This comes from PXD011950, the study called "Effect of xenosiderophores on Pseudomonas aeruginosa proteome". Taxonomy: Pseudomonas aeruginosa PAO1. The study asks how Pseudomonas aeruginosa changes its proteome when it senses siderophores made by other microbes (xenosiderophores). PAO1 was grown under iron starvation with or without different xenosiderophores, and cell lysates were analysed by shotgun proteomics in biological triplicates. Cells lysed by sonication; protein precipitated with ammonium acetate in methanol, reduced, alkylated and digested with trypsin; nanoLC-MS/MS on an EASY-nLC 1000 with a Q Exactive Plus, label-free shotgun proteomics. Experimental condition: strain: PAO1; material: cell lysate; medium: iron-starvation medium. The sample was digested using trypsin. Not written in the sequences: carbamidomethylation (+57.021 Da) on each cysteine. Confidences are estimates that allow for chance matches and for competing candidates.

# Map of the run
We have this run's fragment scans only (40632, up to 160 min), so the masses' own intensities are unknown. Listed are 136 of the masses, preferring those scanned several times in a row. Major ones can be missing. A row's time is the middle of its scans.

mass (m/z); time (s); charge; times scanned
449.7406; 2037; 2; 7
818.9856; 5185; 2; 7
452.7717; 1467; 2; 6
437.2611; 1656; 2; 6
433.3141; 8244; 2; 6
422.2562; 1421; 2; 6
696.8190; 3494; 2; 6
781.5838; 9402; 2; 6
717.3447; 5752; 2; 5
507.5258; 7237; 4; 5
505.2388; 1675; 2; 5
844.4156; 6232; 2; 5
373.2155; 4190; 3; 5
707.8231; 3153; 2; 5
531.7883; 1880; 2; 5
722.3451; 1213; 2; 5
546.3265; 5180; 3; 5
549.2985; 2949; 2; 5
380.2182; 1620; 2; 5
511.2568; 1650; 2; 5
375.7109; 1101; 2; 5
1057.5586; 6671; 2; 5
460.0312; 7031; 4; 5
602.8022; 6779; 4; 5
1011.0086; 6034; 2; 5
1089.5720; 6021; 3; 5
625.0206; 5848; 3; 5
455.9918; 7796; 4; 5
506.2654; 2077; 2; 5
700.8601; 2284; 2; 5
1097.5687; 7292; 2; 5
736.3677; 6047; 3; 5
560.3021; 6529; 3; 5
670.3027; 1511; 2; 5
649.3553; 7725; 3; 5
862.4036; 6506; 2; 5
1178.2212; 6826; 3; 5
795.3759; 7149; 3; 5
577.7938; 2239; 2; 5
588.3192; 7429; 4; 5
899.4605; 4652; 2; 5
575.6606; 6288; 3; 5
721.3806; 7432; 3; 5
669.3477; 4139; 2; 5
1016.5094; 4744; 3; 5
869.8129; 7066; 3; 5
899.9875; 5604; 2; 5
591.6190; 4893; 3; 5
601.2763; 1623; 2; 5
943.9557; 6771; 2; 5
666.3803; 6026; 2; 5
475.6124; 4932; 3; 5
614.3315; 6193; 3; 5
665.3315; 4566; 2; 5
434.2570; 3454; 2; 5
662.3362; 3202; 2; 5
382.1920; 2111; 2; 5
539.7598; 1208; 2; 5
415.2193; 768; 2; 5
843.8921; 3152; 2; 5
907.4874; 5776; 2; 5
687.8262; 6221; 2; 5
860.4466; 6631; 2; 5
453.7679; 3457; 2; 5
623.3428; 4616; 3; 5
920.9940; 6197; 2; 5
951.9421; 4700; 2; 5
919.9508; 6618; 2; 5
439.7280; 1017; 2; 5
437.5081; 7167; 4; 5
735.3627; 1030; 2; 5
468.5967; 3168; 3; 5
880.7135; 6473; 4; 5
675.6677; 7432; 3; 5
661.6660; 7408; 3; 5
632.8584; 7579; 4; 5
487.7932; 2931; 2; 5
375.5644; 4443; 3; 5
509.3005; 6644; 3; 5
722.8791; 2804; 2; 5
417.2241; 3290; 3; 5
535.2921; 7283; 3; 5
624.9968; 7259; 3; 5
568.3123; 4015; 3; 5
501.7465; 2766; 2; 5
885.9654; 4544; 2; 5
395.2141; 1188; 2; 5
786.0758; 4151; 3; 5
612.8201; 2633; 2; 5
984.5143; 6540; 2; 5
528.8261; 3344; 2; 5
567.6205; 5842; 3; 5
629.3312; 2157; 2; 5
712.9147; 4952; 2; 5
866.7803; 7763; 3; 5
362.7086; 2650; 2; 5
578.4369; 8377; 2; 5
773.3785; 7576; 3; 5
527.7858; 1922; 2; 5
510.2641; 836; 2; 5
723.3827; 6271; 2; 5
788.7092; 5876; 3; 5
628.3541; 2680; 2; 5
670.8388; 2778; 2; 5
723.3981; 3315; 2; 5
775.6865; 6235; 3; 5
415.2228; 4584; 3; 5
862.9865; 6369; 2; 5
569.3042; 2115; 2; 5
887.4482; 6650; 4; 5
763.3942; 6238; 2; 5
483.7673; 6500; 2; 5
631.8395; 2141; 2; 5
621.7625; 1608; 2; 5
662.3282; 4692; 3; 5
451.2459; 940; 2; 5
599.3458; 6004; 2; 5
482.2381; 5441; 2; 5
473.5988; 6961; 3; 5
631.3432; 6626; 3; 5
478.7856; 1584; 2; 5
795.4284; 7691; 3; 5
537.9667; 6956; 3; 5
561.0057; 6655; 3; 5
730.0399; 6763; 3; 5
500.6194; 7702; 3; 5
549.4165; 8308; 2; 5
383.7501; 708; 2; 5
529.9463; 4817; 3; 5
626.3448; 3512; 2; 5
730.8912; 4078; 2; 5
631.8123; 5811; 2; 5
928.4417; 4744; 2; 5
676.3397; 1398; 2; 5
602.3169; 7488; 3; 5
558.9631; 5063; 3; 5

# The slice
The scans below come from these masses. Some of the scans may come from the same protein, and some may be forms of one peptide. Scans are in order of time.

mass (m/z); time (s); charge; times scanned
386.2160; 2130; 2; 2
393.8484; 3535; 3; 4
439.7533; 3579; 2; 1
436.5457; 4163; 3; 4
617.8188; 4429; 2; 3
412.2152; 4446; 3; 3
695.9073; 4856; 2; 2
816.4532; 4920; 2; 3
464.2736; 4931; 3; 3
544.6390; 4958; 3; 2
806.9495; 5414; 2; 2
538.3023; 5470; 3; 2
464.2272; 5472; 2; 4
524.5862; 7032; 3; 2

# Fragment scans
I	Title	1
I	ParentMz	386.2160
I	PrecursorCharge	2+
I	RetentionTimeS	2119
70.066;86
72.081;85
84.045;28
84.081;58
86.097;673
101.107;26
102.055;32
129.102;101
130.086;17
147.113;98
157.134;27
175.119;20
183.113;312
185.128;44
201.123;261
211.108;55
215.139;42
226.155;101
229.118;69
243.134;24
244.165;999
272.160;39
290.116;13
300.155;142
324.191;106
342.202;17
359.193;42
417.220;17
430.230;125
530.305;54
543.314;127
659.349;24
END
Peptide: EVLADPK, probability 99%
Fragment matches: 70.066 -> imm. P | 72.081 -> imm. V | 84.045 -> imm. E-H2O | 84.081 -> imm. K-NH3 | 86.097 -> imm. L/I | 101.107 -> imm. K | 102.055 -> a1 | 129.102 -> y1-H2O | 130.086 -> y1-NH3 | 147.113 -> y1 | 157.134 -> internal LA-CO | 185.128 -> internal LA | 201.123 -> a2 | 211.108 -> b2-H2O | 226.155 -> y2-H2O | 229.118 -> b2 | 244.165 -> y2 | 272.160 -> y5(2+) | 300.155 -> internal LAD | 324.191 -> b3-H2O | 342.202 -> b3 | 359.193 -> y3 | 430.230 -> y4 | 543.314 -> y5

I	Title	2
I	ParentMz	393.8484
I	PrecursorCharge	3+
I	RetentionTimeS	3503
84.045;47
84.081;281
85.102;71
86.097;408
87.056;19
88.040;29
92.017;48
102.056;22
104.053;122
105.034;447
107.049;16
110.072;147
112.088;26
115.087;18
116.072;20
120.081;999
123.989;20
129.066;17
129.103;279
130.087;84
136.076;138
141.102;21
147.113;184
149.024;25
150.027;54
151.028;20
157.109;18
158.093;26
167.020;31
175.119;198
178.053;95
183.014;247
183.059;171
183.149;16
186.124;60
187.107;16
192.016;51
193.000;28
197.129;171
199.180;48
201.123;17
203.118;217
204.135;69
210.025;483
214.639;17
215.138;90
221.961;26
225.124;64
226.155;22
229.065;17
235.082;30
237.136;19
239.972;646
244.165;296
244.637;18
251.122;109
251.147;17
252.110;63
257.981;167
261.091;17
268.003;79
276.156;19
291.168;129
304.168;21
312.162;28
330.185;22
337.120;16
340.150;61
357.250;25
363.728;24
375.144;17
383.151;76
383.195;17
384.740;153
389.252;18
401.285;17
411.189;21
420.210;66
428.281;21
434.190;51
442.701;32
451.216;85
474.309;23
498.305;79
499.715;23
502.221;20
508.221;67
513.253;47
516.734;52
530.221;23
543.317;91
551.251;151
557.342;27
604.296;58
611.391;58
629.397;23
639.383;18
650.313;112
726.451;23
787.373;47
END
Peptide: FMNHVMESGK, probability 99%
Fragment matches: 84.045 -> imm. E-H2O | 84.081 -> imm. K-NH3 | 87.056 -> imm. N | 102.056 -> imm. E | 104.053 -> imm. M | 110.072 -> imm. H | 120.081 -> imm. F | 129.103 -> y1-H2O | 130.087 -> y1-NH3 | 147.113 -> y1 | 186.124 -> y2-H2O | 187.107 -> y2-NH3 | 204.135 -> y2 | 251.122 -> a2 | 291.168 -> y3 | 375.144 -> b3-H2O | 383.151 -> internal MNH | 420.210 -> y4 | 442.701 -> y8-NH3(2+) | 451.216 -> y8(2+) | 502.221 -> a4 | 508.221 -> y9-NH3(2+) | 516.734 -> y9(2+) | 530.221 -> b4 | 551.251 -> y5 | 650.313 -> y6 | 787.373 -> y7

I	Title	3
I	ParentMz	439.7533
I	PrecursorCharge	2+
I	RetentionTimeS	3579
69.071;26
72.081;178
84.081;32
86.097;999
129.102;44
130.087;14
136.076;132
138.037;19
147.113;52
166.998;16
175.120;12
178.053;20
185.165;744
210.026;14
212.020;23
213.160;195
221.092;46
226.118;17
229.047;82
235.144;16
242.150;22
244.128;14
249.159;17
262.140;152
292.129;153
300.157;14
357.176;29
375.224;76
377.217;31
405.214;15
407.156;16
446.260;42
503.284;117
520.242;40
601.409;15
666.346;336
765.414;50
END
Peptide: IVYGALDK, probability 99%
Fragment matches: 72.081 -> imm. V | 84.081 -> imm. K-NH3 | 86.097 -> imm. L/I | 129.102 -> y1-H2O | 130.087 -> y1-NH3 | 136.076 -> imm. Y | 147.113 -> y1 | 185.165 -> a2 | 213.160 -> b2 | 221.092 -> internal YG | 242.150 -> internal GAL | 244.128 -> y2-H2O | 262.140 -> y2 | 292.129 -> internal YGA | 300.157 -> internal ALD | 357.176 -> internal GALD | 375.224 -> y3 | 405.214 -> internal YGAL | 446.260 -> y4 | 503.284 -> y5 | 666.346 -> y6 | 765.414 -> y7

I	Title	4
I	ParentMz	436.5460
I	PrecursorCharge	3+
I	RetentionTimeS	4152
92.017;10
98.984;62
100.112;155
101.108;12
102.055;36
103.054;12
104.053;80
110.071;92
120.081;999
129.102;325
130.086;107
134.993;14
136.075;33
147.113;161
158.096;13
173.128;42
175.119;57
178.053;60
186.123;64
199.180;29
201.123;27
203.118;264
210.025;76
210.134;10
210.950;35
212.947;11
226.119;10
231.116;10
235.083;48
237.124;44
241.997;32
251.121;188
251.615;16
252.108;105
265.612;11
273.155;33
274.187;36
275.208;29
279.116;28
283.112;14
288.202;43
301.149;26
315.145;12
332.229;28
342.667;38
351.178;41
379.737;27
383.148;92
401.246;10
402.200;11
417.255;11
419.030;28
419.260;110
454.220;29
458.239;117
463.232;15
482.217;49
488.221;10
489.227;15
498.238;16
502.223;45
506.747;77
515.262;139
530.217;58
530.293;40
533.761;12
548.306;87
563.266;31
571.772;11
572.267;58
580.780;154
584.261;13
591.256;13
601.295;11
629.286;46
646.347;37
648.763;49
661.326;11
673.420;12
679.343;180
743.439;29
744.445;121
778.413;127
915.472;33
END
Against scan 2, this peptide measures about 128.09 Da heavier. Recurring here: scan 2's b4 and y1. Moved by the same mass: scan 2's y2 to 332.229 (y3 here), y3 to 419.260 (y4 here), y4 to 548.306 (y5 here), y5 to 679.343 (y6 here), y6 to 778.413 (y7 here).
Peptide: FMNHVMESGKK, probability 99%
Fragment matches: 101.108 -> imm. K | 102.055 -> imm. E | 104.053 -> imm. M | 110.071 -> imm. H | 120.081 -> imm. F | 129.102 -> y1-H2O | 130.086 -> y1-NH3 | 147.113 -> y1 | 186.123 -> internal GK | 210.134 -> y4(2+) | 231.116 -> internal VM | 251.121 -> a2 | 252.108 -> internal NH | 265.612 -> b4(2+) | 273.155 -> internal SGK | 275.208 -> y2 | 279.116 -> b2 | 315.145 -> b5(2+) | 332.229 -> y3 | 351.178 -> internal NHV | 383.148 -> internal MNH | 401.246 -> y4-H2O | 402.200 -> internal ESGK | 419.260 -> y4 | 458.239 -> y8(2+) | 482.217 -> internal MNHV | 502.223 -> a4 | 506.747 -> y9-NH3(2+) | 515.262 -> y9(2+) | 530.217 -> b4 | 530.293 -> y5-H2O | 548.306 -> y5 | 571.772 -> y10-H2O(2+) | 580.780 -> y10(2+) | 601.295 -> a5 | 629.286 -> b5 | 679.343 -> y6 | 778.413 -> y7 | 915.472 -> y8

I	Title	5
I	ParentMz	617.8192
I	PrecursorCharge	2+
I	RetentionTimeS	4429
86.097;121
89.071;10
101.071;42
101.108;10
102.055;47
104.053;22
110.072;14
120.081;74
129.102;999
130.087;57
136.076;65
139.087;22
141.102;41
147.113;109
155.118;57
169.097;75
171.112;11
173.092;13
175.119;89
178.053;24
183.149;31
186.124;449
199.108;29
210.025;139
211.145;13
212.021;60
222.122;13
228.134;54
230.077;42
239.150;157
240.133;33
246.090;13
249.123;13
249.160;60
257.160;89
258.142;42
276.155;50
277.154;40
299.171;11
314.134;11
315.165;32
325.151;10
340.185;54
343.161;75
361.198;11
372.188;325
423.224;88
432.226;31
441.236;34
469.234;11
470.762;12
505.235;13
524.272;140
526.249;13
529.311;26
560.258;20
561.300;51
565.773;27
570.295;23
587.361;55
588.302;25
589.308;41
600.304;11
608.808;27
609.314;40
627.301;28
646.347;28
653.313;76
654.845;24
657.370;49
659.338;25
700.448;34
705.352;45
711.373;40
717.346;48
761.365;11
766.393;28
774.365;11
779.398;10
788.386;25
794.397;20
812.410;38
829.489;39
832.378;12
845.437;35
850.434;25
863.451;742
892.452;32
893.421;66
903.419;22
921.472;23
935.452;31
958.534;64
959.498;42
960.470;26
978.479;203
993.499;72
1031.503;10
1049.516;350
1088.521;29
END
Peptide: GKADPLETFEK, probability 99%
Fragment matches: 86.097 -> imm. L/I | 101.108 -> imm. K | 102.055 -> imm. E | 120.081 -> imm. F | 129.102 -> y1-H2O | 130.087 -> y1-NH3 | 147.113 -> y1 | 169.097 -> b2-NH3 | 183.149 -> internal PL-CO | 186.124 -> b2 | 211.145 -> internal PL | 239.150 -> b3-H2O | 240.133 -> b3-NH3 | 249.123 -> internal TF | 257.160 -> b3 | 258.142 -> y2-H2O | 276.155 -> y2 | 315.165 -> internal KAD | 340.185 -> internal PLE | 372.188 -> b4 | 423.224 -> y3 | 432.226 -> y7(2+) | 441.236 -> internal PLET | 524.272 -> y4 | 588.302 -> internal PLETF | 589.308 -> y10(2+) | 608.808 -> p-H2O(2+) | 653.313 -> y5 | 711.373 -> b7 | 717.346 -> internal PLETFE | 766.393 -> y6 | 794.397 -> b8-H2O | 812.410 -> b8 | 845.437 -> y7-H2O | 863.451 -> y7 | 960.470 -> y8-H2O | 978.479 -> y8 | 1031.503 -> y9-H2O | 1049.516 -> y9 | 1088.521 -> b10

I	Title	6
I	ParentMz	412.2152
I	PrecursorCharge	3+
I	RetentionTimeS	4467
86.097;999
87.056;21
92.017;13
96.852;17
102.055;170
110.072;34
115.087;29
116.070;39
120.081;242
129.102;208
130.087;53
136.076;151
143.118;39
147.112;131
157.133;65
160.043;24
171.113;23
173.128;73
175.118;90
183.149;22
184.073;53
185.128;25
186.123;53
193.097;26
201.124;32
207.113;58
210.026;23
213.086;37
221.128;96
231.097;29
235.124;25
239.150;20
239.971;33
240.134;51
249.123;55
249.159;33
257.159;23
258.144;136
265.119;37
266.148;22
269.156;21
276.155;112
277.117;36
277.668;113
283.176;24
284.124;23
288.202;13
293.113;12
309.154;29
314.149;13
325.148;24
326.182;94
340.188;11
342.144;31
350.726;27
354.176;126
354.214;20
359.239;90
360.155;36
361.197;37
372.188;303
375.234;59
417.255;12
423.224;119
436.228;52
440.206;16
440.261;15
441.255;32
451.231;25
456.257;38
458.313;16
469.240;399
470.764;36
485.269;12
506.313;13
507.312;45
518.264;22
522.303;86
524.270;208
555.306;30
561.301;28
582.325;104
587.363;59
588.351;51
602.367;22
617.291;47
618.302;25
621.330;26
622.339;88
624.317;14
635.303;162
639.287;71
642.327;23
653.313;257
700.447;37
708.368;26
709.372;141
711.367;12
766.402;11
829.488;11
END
The same neutral mass as scan 5, at another charge. The peaks in common include scan 5's b4, b7, y1, y2, y3, y4, y5 and y6.
Peptide: GKADPLETFEK, probability 99%
Fragment matches: 86.097 -> imm. L/I | 102.055 -> imm. E | 120.081 -> b3-H2O(2+) | 129.102 -> y1-H2O | 130.087 -> y1-NH3 | 147.112 -> y1 | 186.123 -> b2 | 213.086 -> internal DP | 221.128 -> internal TF-CO | 231.097 -> internal ET | 235.124 -> b5(2+) | 239.150 -> b3-H2O | 240.134 -> b3-NH3 | 249.123 -> internal TF | 257.159 -> b3 | 258.144 -> y2-H2O | 276.155 -> y2 | 277.117 -> internal FE | 284.124 -> internal ADP | 340.188 -> internal PLE | 354.176 -> b4-H2O | 372.188 -> b4 | 423.224 -> y3 | 451.231 -> b5-H2O | 469.240 -> b5 | 524.270 -> y4 | 582.325 -> b6 | 635.303 -> y5-H2O | 653.313 -> y5 | 711.367 -> b7 | 766.402 -> y6

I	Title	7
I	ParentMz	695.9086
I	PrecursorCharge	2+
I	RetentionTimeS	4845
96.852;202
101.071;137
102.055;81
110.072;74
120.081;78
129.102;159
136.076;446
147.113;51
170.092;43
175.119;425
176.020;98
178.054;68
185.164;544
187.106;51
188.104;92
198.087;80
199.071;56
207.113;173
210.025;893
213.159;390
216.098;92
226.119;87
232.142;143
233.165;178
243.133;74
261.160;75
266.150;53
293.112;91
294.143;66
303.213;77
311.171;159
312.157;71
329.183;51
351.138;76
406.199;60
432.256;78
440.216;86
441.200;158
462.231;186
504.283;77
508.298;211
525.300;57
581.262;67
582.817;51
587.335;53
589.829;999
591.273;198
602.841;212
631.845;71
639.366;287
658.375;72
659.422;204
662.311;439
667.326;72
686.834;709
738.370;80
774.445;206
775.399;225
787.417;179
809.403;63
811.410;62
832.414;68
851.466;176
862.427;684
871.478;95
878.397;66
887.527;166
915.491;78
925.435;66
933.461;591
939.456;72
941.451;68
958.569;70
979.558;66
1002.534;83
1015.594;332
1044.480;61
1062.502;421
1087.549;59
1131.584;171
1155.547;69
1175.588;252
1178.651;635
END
Relative to scan 3, this peptide measures about 512.31 Da heavier. The peaks in common include scan 3's b2. Moved by the same mass: that scan's y1 to 659.422 (y5 here), y2 to 774.445 (y6 here), y3 to 887.527 (y7 here), y4 to 958.569 (y8 here), y5 to 1015.594 (y9 here).
Peptide: IVYGALDKVKER, probability 99%
Fragment matches: 102.055 -> imm. E | 136.076 -> imm. Y | 175.119 -> y1 | 185.164 -> a2 | 213.159 -> b2 | 432.256 -> y3 | 504.283 -> b5 | 508.298 -> y9(2+) | 589.829 -> y10(2+) | 639.366 -> y11(2+) | 659.422 -> y5 | 774.445 -> y6 | 887.527 -> y7 | 958.569 -> y8 | 1015.594 -> y9 | 1178.651 -> y10
Probably mixed in: QSLEASLAETEGR, 2+, precursor 695.84. Ions: 216.098 -> b2 | 232.142 -> y2 | 329.183 -> b3 | 462.231 -> y4 | 591.273 -> y5 | 662.311 -> y6 | 775.399 -> y7 | 862.427 -> y8 | 933.461 -> y9 | 1062.502 -> y10 | 1175.588 -> y11

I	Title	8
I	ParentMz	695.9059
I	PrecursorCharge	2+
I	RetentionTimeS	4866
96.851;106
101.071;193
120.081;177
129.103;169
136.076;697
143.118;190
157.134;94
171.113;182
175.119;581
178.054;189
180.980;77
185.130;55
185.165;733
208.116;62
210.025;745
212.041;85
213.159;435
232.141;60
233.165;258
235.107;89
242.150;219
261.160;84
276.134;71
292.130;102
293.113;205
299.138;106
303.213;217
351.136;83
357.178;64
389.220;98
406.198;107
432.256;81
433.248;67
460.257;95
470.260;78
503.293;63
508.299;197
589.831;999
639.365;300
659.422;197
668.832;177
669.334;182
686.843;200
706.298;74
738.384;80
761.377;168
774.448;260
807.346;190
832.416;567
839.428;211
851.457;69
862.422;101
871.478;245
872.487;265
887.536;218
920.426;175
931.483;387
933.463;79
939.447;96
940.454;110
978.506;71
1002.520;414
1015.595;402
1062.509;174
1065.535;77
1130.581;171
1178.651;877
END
The same precursor as scan 7 and at about the same time. Recurring here: scan 7's y5, y6, y7, y9, y9(2+), y10, y10(2+) and y11(2+).
Peptide: IVYGALDKVKER, probability 99%
Fragment matches: 136.076 -> imm. Y | 157.134 -> internal AL-CO | 175.119 -> y1 | 185.130 -> internal AL | 185.165 -> a2 | 213.159 -> b2 | 242.150 -> internal GAL | 292.130 -> internal YGA | 357.178 -> internal GALD | 432.256 -> y3 | 433.248 -> b4 | 508.299 -> y9(2+) | 589.831 -> y10(2+) | 639.365 -> y11(2+) | 659.422 -> y5 | 774.448 -> y6 | 887.536 -> y7 | 1015.595 -> y9 | 1178.651 -> y10

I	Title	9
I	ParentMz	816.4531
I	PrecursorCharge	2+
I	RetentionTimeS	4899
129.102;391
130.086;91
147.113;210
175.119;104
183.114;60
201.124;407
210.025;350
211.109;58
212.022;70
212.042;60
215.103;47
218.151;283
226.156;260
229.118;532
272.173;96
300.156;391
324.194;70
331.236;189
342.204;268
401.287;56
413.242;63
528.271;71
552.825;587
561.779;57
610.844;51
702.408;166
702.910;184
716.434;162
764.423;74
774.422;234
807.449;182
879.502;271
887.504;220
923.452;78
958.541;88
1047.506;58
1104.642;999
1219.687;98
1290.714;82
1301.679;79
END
Against scan 1, this peptide measures about 860.47 Da heavier. Recurring here: scan 1's b2, b3 and y1. Shifted by that mass, divided by the ion's charge: scan 1's y2 to 1104.642 (y10 here), y3 to 1219.687 (y11 here), y4 to 1290.714 (y12 here), y5(2+) to 702.408 (y13(2+) here).
Peptide: EVLADPKYGSQILAK, probability 99%
Fragment matches: 129.102 -> y1-H2O | 130.086 -> y1-NH3 | 147.113 -> y1 | 201.124 -> a2 | 211.109 -> b2-H2O | 218.151 -> y2 | 226.156 -> internal PK | 229.118 -> b2 | 300.156 -> internal LAD | 324.194 -> b3-H2O | 331.236 -> y3 | 342.204 -> b3 | 413.242 -> b4 | 528.271 -> b5 | 552.825 -> y10(2+) | 702.408 -> y13(2+) | 702.910 -> y13(2+) 13C | 716.434 -> y7 | 807.449 -> p-H2O(2+) | 879.502 -> y8 | 1104.642 -> y10 | 1219.687 -> y11 | 1290.714 -> y12 | 1301.679 -> b12

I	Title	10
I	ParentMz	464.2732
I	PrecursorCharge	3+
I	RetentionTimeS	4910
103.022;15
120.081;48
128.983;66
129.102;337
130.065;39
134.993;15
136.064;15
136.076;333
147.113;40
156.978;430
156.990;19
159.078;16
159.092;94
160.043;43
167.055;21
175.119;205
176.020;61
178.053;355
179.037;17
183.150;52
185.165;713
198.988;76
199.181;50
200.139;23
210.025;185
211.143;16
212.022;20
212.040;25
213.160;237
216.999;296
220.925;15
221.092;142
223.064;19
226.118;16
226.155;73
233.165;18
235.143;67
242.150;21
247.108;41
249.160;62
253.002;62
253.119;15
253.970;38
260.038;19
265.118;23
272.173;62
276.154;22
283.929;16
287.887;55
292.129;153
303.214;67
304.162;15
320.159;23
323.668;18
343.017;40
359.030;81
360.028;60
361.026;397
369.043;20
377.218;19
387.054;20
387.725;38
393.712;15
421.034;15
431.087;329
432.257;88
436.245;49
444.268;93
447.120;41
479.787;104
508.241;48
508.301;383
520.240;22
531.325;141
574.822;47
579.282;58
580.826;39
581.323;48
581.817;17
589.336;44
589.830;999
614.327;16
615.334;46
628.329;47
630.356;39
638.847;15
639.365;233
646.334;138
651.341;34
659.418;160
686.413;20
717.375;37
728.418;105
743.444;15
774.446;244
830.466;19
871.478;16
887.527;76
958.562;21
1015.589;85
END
Same neutral mass as scan 8, in a different charge state. Shared peaks include that scan's y3, y5, y6, y7, y9, y9(2+), y10(2+) and y11(2+).
Peptide: IVYGALDKVKER, probability 99%
Fragment matches: 136.076 -> imm. Y | 175.119 -> y1 | 185.165 -> a2 | 213.160 -> b2 | 221.092 -> internal YG | 242.150 -> internal GAL | 292.129 -> internal YGA | 304.162 -> y2 | 320.159 -> internal VYG | 387.725 -> y6(2+) | 432.257 -> y3 | 444.268 -> y7(2+) | 479.787 -> y8(2+) | 508.301 -> y9(2+) | 531.325 -> y4 | 580.826 -> y10-H2O(2+) | 581.323 -> y10-NH3(2+) | 589.830 -> y10(2+) | 630.356 -> y11-H2O(2+) | 639.365 -> y11(2+) | 659.418 -> y5 | 774.446 -> y6 | 887.527 -> y7 | 958.562 -> y8 | 1015.589 -> y9

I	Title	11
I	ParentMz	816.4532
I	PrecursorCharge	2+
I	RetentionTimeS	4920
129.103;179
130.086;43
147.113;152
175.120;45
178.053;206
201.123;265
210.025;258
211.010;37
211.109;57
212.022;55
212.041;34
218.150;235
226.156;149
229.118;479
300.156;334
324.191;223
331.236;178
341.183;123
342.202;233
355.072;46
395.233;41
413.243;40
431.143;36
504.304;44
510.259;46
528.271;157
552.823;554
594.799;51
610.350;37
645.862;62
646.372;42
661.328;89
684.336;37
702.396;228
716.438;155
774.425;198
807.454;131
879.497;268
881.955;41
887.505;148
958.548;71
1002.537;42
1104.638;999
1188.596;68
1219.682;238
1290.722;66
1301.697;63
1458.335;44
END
Same precursor as scan 9 and at about the same time. Shared peaks include that scan's y3, y7, y8, y10, y10(2+), y11, y12 and y13(2+).
Peptide: EVLADPKYGSQILAK, probability 99%
Fragment matches: 129.103 -> y1-H2O | 130.086 -> y1-NH3 | 147.113 -> y1 | 201.123 -> a2 | 211.109 -> b2-H2O | 218.150 -> y2 | 226.156 -> internal PK | 229.118 -> b2 | 300.156 -> internal LAD | 324.191 -> b3-H2O | 331.236 -> y3 | 341.183 -> internal DPK | 342.202 -> b3 | 395.233 -> b4-H2O | 413.243 -> b4 | 504.304 -> y9(2+) | 510.259 -> b5-H2O | 528.271 -> b5 | 552.823 -> y10(2+) | 594.799 -> b11(2+) | 610.350 -> y11(2+) | 645.862 -> y12(2+) | 702.396 -> y13(2+) | 716.438 -> y7 | 807.454 -> p-H2O(2+) | 879.497 -> y8 | 1104.638 -> y10 | 1188.596 -> b11 | 1219.682 -> y11 | 1290.722 -> y12 | 1301.697 -> b12

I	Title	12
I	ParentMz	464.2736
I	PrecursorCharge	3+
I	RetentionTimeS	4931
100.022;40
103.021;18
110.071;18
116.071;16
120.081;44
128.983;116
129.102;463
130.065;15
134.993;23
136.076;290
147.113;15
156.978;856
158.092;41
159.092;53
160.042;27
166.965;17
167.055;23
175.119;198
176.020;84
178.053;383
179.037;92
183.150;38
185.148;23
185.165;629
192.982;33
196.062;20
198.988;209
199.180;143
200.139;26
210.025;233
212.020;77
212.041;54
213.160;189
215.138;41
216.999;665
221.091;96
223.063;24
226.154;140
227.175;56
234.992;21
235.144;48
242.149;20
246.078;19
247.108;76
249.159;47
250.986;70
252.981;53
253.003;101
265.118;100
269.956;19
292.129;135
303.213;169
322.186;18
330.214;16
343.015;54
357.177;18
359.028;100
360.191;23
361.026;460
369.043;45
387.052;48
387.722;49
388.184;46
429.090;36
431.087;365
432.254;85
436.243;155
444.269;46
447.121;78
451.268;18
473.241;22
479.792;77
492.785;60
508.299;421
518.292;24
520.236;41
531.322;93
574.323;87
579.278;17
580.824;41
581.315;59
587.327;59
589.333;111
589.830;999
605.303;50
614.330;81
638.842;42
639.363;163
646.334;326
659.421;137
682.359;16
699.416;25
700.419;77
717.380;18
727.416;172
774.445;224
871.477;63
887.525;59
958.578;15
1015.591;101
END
Same precursor as scan 10 and at about the same time. Shared peaks include that scan's y7, y7(2+), y8, y8(2+), y9, y9(2+), y10(2+) and y11(2+).
Peptide: IVYGALDKVKER, probability 98%
Fragment matches: 136.076 -> imm. Y | 158.092 -> y1-NH3 | 175.119 -> y1 | 185.165 -> a2 | 213.160 -> b2 | 242.149 -> internal GAL | 292.129 -> internal YGA | 330.214 -> y5(2+) | 357.177 -> internal GALD | 387.722 -> y6(2+) | 432.254 -> y3 | 444.269 -> y7(2+) | 479.792 -> y8(2+) | 508.299 -> y9(2+) | 531.322 -> y4 | 580.824 -> y10-H2O(2+) | 581.315 -> y10-NH3(2+) | 589.830 -> y10(2+) | 639.363 -> y11(2+) | 659.421 -> y5 | 774.445 -> y6 | 887.525 -> y7 | 958.578 -> y8 | 1015.591 -> y9
Probably mixed in: LHAPADPVATLER, 3+, precursor 463.92. Ions: 322.186 -> b3 | 518.292 -> y4 | 589.333 -> y5 | 605.303 -> b6

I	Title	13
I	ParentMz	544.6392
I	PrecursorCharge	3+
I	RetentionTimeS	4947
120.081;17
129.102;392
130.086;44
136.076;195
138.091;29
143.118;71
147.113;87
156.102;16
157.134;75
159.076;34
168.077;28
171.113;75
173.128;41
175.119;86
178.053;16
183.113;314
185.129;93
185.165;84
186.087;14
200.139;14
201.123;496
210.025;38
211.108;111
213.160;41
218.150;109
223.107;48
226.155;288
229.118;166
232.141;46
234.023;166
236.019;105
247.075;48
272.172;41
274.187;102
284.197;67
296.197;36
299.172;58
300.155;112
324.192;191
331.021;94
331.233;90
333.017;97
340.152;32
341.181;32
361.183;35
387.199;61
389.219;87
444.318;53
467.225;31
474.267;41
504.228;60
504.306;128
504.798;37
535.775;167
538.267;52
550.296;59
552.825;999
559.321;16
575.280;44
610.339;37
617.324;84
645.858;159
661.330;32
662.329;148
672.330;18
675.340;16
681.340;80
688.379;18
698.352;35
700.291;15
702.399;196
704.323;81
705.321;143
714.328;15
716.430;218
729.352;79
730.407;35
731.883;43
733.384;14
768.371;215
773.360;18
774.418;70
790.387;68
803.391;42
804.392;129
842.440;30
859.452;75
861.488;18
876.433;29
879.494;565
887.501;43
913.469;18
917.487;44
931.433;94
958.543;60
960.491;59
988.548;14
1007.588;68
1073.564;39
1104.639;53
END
Same neutral mass as scan 11, in a different charge state and at about the same time. The peaks in common include that scan's y3, y7, y8, y10, y10(2+), y11(2+), y12(2+) and y13(2+).
Peptide: EVLADPKYGSQILAK, probability 99%
Fragment matches: 129.102 -> y1-H2O | 130.086 -> y1-NH3 | 136.076 -> imm. Y | 147.113 -> y1 | 157.134 -> internal LA-CO | 185.129 -> internal LA | 185.165 -> internal VL-CO | 200.139 -> y2-H2O | 201.123 -> a2 | 211.108 -> b2-H2O | 213.160 -> internal VL | 218.150 -> y2 | 226.155 -> internal PK | 229.118 -> b2 | 300.155 -> internal LAD | 324.192 -> b3-H2O | 331.233 -> y3 | 341.181 -> internal DPK | 389.219 -> internal PKY | 444.318 -> y4 | 552.825 -> y10(2+) | 610.339 -> y11(2+) | 645.858 -> y12(2+) | 661.330 -> internal PKYGSQ | 702.399 -> y13(2+) | 716.430 -> y7 | 861.488 -> y8-H2O | 879.494 -> y8 | 1007.588 -> y9 | 1104.639 -> y10
Probably mixed in: GLLVEDVEGR, 2+, precursor 543.79. Ions: 171.113 -> b2 | 175.119 -> y1 | 232.141 -> y2 | 284.197 -> b3 | 361.183 -> y3 | 575.280 -> y5 | 704.323 -> y6 | 803.391 -> y7

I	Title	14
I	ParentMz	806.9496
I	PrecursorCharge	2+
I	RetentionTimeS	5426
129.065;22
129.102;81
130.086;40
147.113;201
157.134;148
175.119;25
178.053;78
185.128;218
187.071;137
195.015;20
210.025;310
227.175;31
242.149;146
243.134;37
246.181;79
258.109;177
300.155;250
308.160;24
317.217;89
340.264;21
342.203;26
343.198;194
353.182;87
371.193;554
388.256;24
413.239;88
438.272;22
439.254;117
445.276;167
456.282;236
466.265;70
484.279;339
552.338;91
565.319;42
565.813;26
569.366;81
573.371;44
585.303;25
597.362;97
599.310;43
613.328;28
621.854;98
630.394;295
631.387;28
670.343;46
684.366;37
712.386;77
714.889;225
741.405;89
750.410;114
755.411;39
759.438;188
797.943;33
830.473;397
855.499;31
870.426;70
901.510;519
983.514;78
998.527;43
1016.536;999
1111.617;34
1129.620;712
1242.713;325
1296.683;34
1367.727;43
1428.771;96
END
Peptide: LAGELLDAAEGKGAAVK, probability 99%
Fragment matches: 129.065 -> internal AG | 129.102 -> y1-H2O | 130.086 -> y1-NH3 | 147.113 -> y1 | 157.134 -> a2 | 185.128 -> b2 | 187.071 -> internal GE | 227.175 -> internal LL | 242.149 -> b3 | 243.134 -> internal EL | 246.181 -> y2 | 258.109 -> internal AGE | 300.155 -> internal GEL | 317.217 -> y3 | 342.203 -> internal LLD | 343.198 -> a4 | 353.182 -> b4-H2O | 371.193 -> b4 | 388.256 -> y4 | 413.239 -> internal GELL | 445.276 -> y5 | 456.282 -> a5 | 466.265 -> b5-H2O | 484.279 -> b5 | 565.319 -> y12(2+) | 569.366 -> a6 | 573.371 -> y6 | 597.362 -> b6 | 613.328 -> b13(2+) | 621.854 -> y13(2+) | 630.394 -> y7 | 684.366 -> b15(2+) | 712.386 -> b7 | 714.889 -> y15(2+) | 741.405 -> y16-H2O(2+) | 750.410 -> y16(2+) | 759.438 -> y8 | 797.943 -> p-H2O(2+) | 830.473 -> y9 | 901.510 -> y10 | 983.514 -> b10 | 998.527 -> y11-H2O | 1016.536 -> y11 | 1111.617 -> y12-H2O | 1129.620 -> y12 | 1242.713 -> y13 | 1296.683 -> b14 | 1367.727 -> b15 | 1428.771 -> y15

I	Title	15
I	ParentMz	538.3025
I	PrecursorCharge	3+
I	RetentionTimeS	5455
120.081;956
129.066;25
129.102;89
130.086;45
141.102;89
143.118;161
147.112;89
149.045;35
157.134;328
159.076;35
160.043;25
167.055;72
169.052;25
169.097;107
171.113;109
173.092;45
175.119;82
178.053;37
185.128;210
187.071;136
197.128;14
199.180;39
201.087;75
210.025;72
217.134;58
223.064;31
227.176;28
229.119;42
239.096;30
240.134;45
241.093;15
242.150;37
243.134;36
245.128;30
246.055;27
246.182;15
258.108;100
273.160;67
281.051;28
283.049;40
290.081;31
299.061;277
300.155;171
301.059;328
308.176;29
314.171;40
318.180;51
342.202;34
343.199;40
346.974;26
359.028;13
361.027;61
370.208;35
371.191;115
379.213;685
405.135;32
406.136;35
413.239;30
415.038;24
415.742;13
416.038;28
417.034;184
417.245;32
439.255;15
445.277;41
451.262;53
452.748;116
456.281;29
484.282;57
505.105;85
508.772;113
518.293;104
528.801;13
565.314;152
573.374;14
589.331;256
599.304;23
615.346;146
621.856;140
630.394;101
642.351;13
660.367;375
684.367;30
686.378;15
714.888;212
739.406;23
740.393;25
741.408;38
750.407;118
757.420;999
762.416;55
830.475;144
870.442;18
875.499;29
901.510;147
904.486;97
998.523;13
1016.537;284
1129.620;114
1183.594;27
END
Same neutral mass as scan 14, in a different charge state and at about the same time. The peaks in common include that scan's y9, y10, y11, y12, y12(2+), y13(2+), y15(2+) and y16(2+).
Peptide: LAGELLDAAEGKGAAVK, probability 99%
Fragment matches: 129.102 -> y1-H2O | 130.086 -> y1-NH3 | 147.112 -> y1 | 157.134 -> a2 | 185.128 -> b2 | 242.150 -> b3 | 246.182 -> y2 | 258.108 -> internal AGE | 300.155 -> internal GEL | 342.202 -> internal LLD | 343.199 -> a4 | 371.191 -> b4 | 413.239 -> internal GELL | 415.742 -> y9(2+) | 445.277 -> y5 | 451.262 -> y10(2+) | 508.772 -> y11(2+) | 565.314 -> y12(2+) | 573.374 -> y6 | 621.856 -> y13(2+) | 630.394 -> y7 | 684.367 -> b15(2+) | 686.378 -> y14(2+) | 714.888 -> y15(2+) | 741.408 -> y16-H2O(2+) | 750.407 -> y16(2+) | 830.475 -> y9 | 901.510 -> y10 | 998.523 -> y11-H2O | 1016.537 -> y11 | 1129.620 -> y12

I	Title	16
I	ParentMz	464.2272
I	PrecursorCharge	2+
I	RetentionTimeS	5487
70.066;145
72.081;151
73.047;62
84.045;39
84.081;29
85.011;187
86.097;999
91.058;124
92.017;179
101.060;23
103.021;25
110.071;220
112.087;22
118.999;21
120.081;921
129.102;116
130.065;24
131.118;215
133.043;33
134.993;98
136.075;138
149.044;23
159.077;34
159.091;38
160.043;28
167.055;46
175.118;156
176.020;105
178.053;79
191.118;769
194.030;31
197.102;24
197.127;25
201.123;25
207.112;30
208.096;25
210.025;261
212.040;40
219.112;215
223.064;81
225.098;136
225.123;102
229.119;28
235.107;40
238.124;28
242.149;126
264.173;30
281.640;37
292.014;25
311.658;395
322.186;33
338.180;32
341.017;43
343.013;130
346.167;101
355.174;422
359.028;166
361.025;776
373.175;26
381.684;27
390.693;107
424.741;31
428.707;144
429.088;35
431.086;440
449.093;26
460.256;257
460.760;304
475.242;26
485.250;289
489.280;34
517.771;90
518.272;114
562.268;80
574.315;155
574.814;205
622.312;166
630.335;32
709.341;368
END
Peptide: AFSHYRF, probability 98%
Fragment matches: 110.071 -> imm. H | 112.087 -> imm. R-NH3 | 120.081 -> imm. F | 136.075 -> imm. Y | 191.118 -> a2 | 219.112 -> b2 | 311.658 -> y4(2+) | 322.186 -> y2 | 346.167 -> y5-H2O(2+) | 355.174 -> y5(2+) | 373.175 -> b6-NH3(2+) | 381.684 -> b6(2+) | 428.707 -> y6(2+) | 485.250 -> y3 | 622.312 -> y4 | 709.341 -> y5

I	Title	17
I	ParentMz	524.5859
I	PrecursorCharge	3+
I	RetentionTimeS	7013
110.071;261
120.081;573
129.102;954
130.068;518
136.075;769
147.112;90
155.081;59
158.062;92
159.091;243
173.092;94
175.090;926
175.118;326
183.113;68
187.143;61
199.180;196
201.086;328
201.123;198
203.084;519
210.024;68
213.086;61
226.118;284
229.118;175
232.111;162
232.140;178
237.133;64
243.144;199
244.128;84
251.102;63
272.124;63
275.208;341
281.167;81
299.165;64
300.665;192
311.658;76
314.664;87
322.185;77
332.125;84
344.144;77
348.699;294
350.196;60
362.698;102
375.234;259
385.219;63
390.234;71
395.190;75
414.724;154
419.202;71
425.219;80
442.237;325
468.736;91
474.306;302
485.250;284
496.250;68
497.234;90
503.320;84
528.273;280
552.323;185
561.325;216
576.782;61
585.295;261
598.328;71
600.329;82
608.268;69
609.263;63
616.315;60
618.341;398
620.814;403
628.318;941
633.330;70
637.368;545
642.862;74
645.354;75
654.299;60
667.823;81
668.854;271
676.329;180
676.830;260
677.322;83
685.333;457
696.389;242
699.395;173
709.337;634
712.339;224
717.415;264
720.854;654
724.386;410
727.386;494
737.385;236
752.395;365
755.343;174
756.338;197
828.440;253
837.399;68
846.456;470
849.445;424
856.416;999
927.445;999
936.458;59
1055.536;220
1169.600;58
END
Against scan 16, the neutral mass is about 644.30 Da heavier. The peaks in common include scan 16's y2, y3, y4(2+) and y5.
Peptide: MAEANKAFSHYRF, probability 99%
Fragment matches: 110.071 -> imm. H | 120.081 -> imm. F | 136.075 -> imm. Y | 175.090 -> a2 | 203.084 -> b2 | 272.124 -> internal AEA | 311.658 -> y4(2+) | 322.185 -> y2 | 332.125 -> b3 | 385.219 -> internal ANKA | 485.250 -> y3 | 528.273 -> y8(2+) | 576.782 -> y9-NH3(2+) | 585.295 -> y9(2+) | 620.814 -> y10(2+) | 676.329 -> y11-H2O(2+) | 676.830 -> y11-NH3(2+) | 685.333 -> y11(2+) | 709.337 -> y5 | 712.339 -> y12-NH3(2+) | 720.854 -> y12(2+) | 856.416 -> y6 | 927.445 -> y7 | 1055.536 -> y8
Probably mixed in: VHRPAYPDYVSIR, 3+, precursor 524.95. Ions: 175.118 -> y1 | 237.133 -> b2 | 375.234 -> y3 | 561.325 -> b5 | 637.368 -> y5 | 724.386 -> b6 | 752.395 -> y6 | 849.445 -> y7

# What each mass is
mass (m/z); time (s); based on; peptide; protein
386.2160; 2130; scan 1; EVLADPK; rpsG
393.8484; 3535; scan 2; FMNHVMESGK; rpsG
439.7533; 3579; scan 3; IVYGALDK; rpsG
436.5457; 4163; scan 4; FMNHVMESGKK; rpsG
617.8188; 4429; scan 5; GKADPLETFEK; rpsG
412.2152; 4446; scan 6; GKADPLETFEK; rpsG
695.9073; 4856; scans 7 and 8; IVYGALDKVKER; rpsG
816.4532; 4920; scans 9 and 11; EVLADPKYGSQILAK; rpsG
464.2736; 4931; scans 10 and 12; IVYGALDKVKER; rpsG
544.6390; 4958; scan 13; EVLADPKYGSQILAK; rpsG
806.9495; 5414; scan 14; LAGELLDAAEGKGAAVK; rpsG
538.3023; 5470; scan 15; LAGELLDAAEGKGAAVK; rpsG
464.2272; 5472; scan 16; AFSHYRF; rpsG
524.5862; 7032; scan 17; MAEANKAFSHYRF; rpsG

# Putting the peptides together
- Scans 1, 2, 3, 4, 5, 6, 7, 8, 9, 10, 11, 12, 13, 14, 15, 16 and 17: 10 peptides of Small ribosomal subunit protein uS7 (rpsG, Q9HWD1). These scans cover residues 11-36, 42-64, 120-136 and 144-156 of its 156 residues.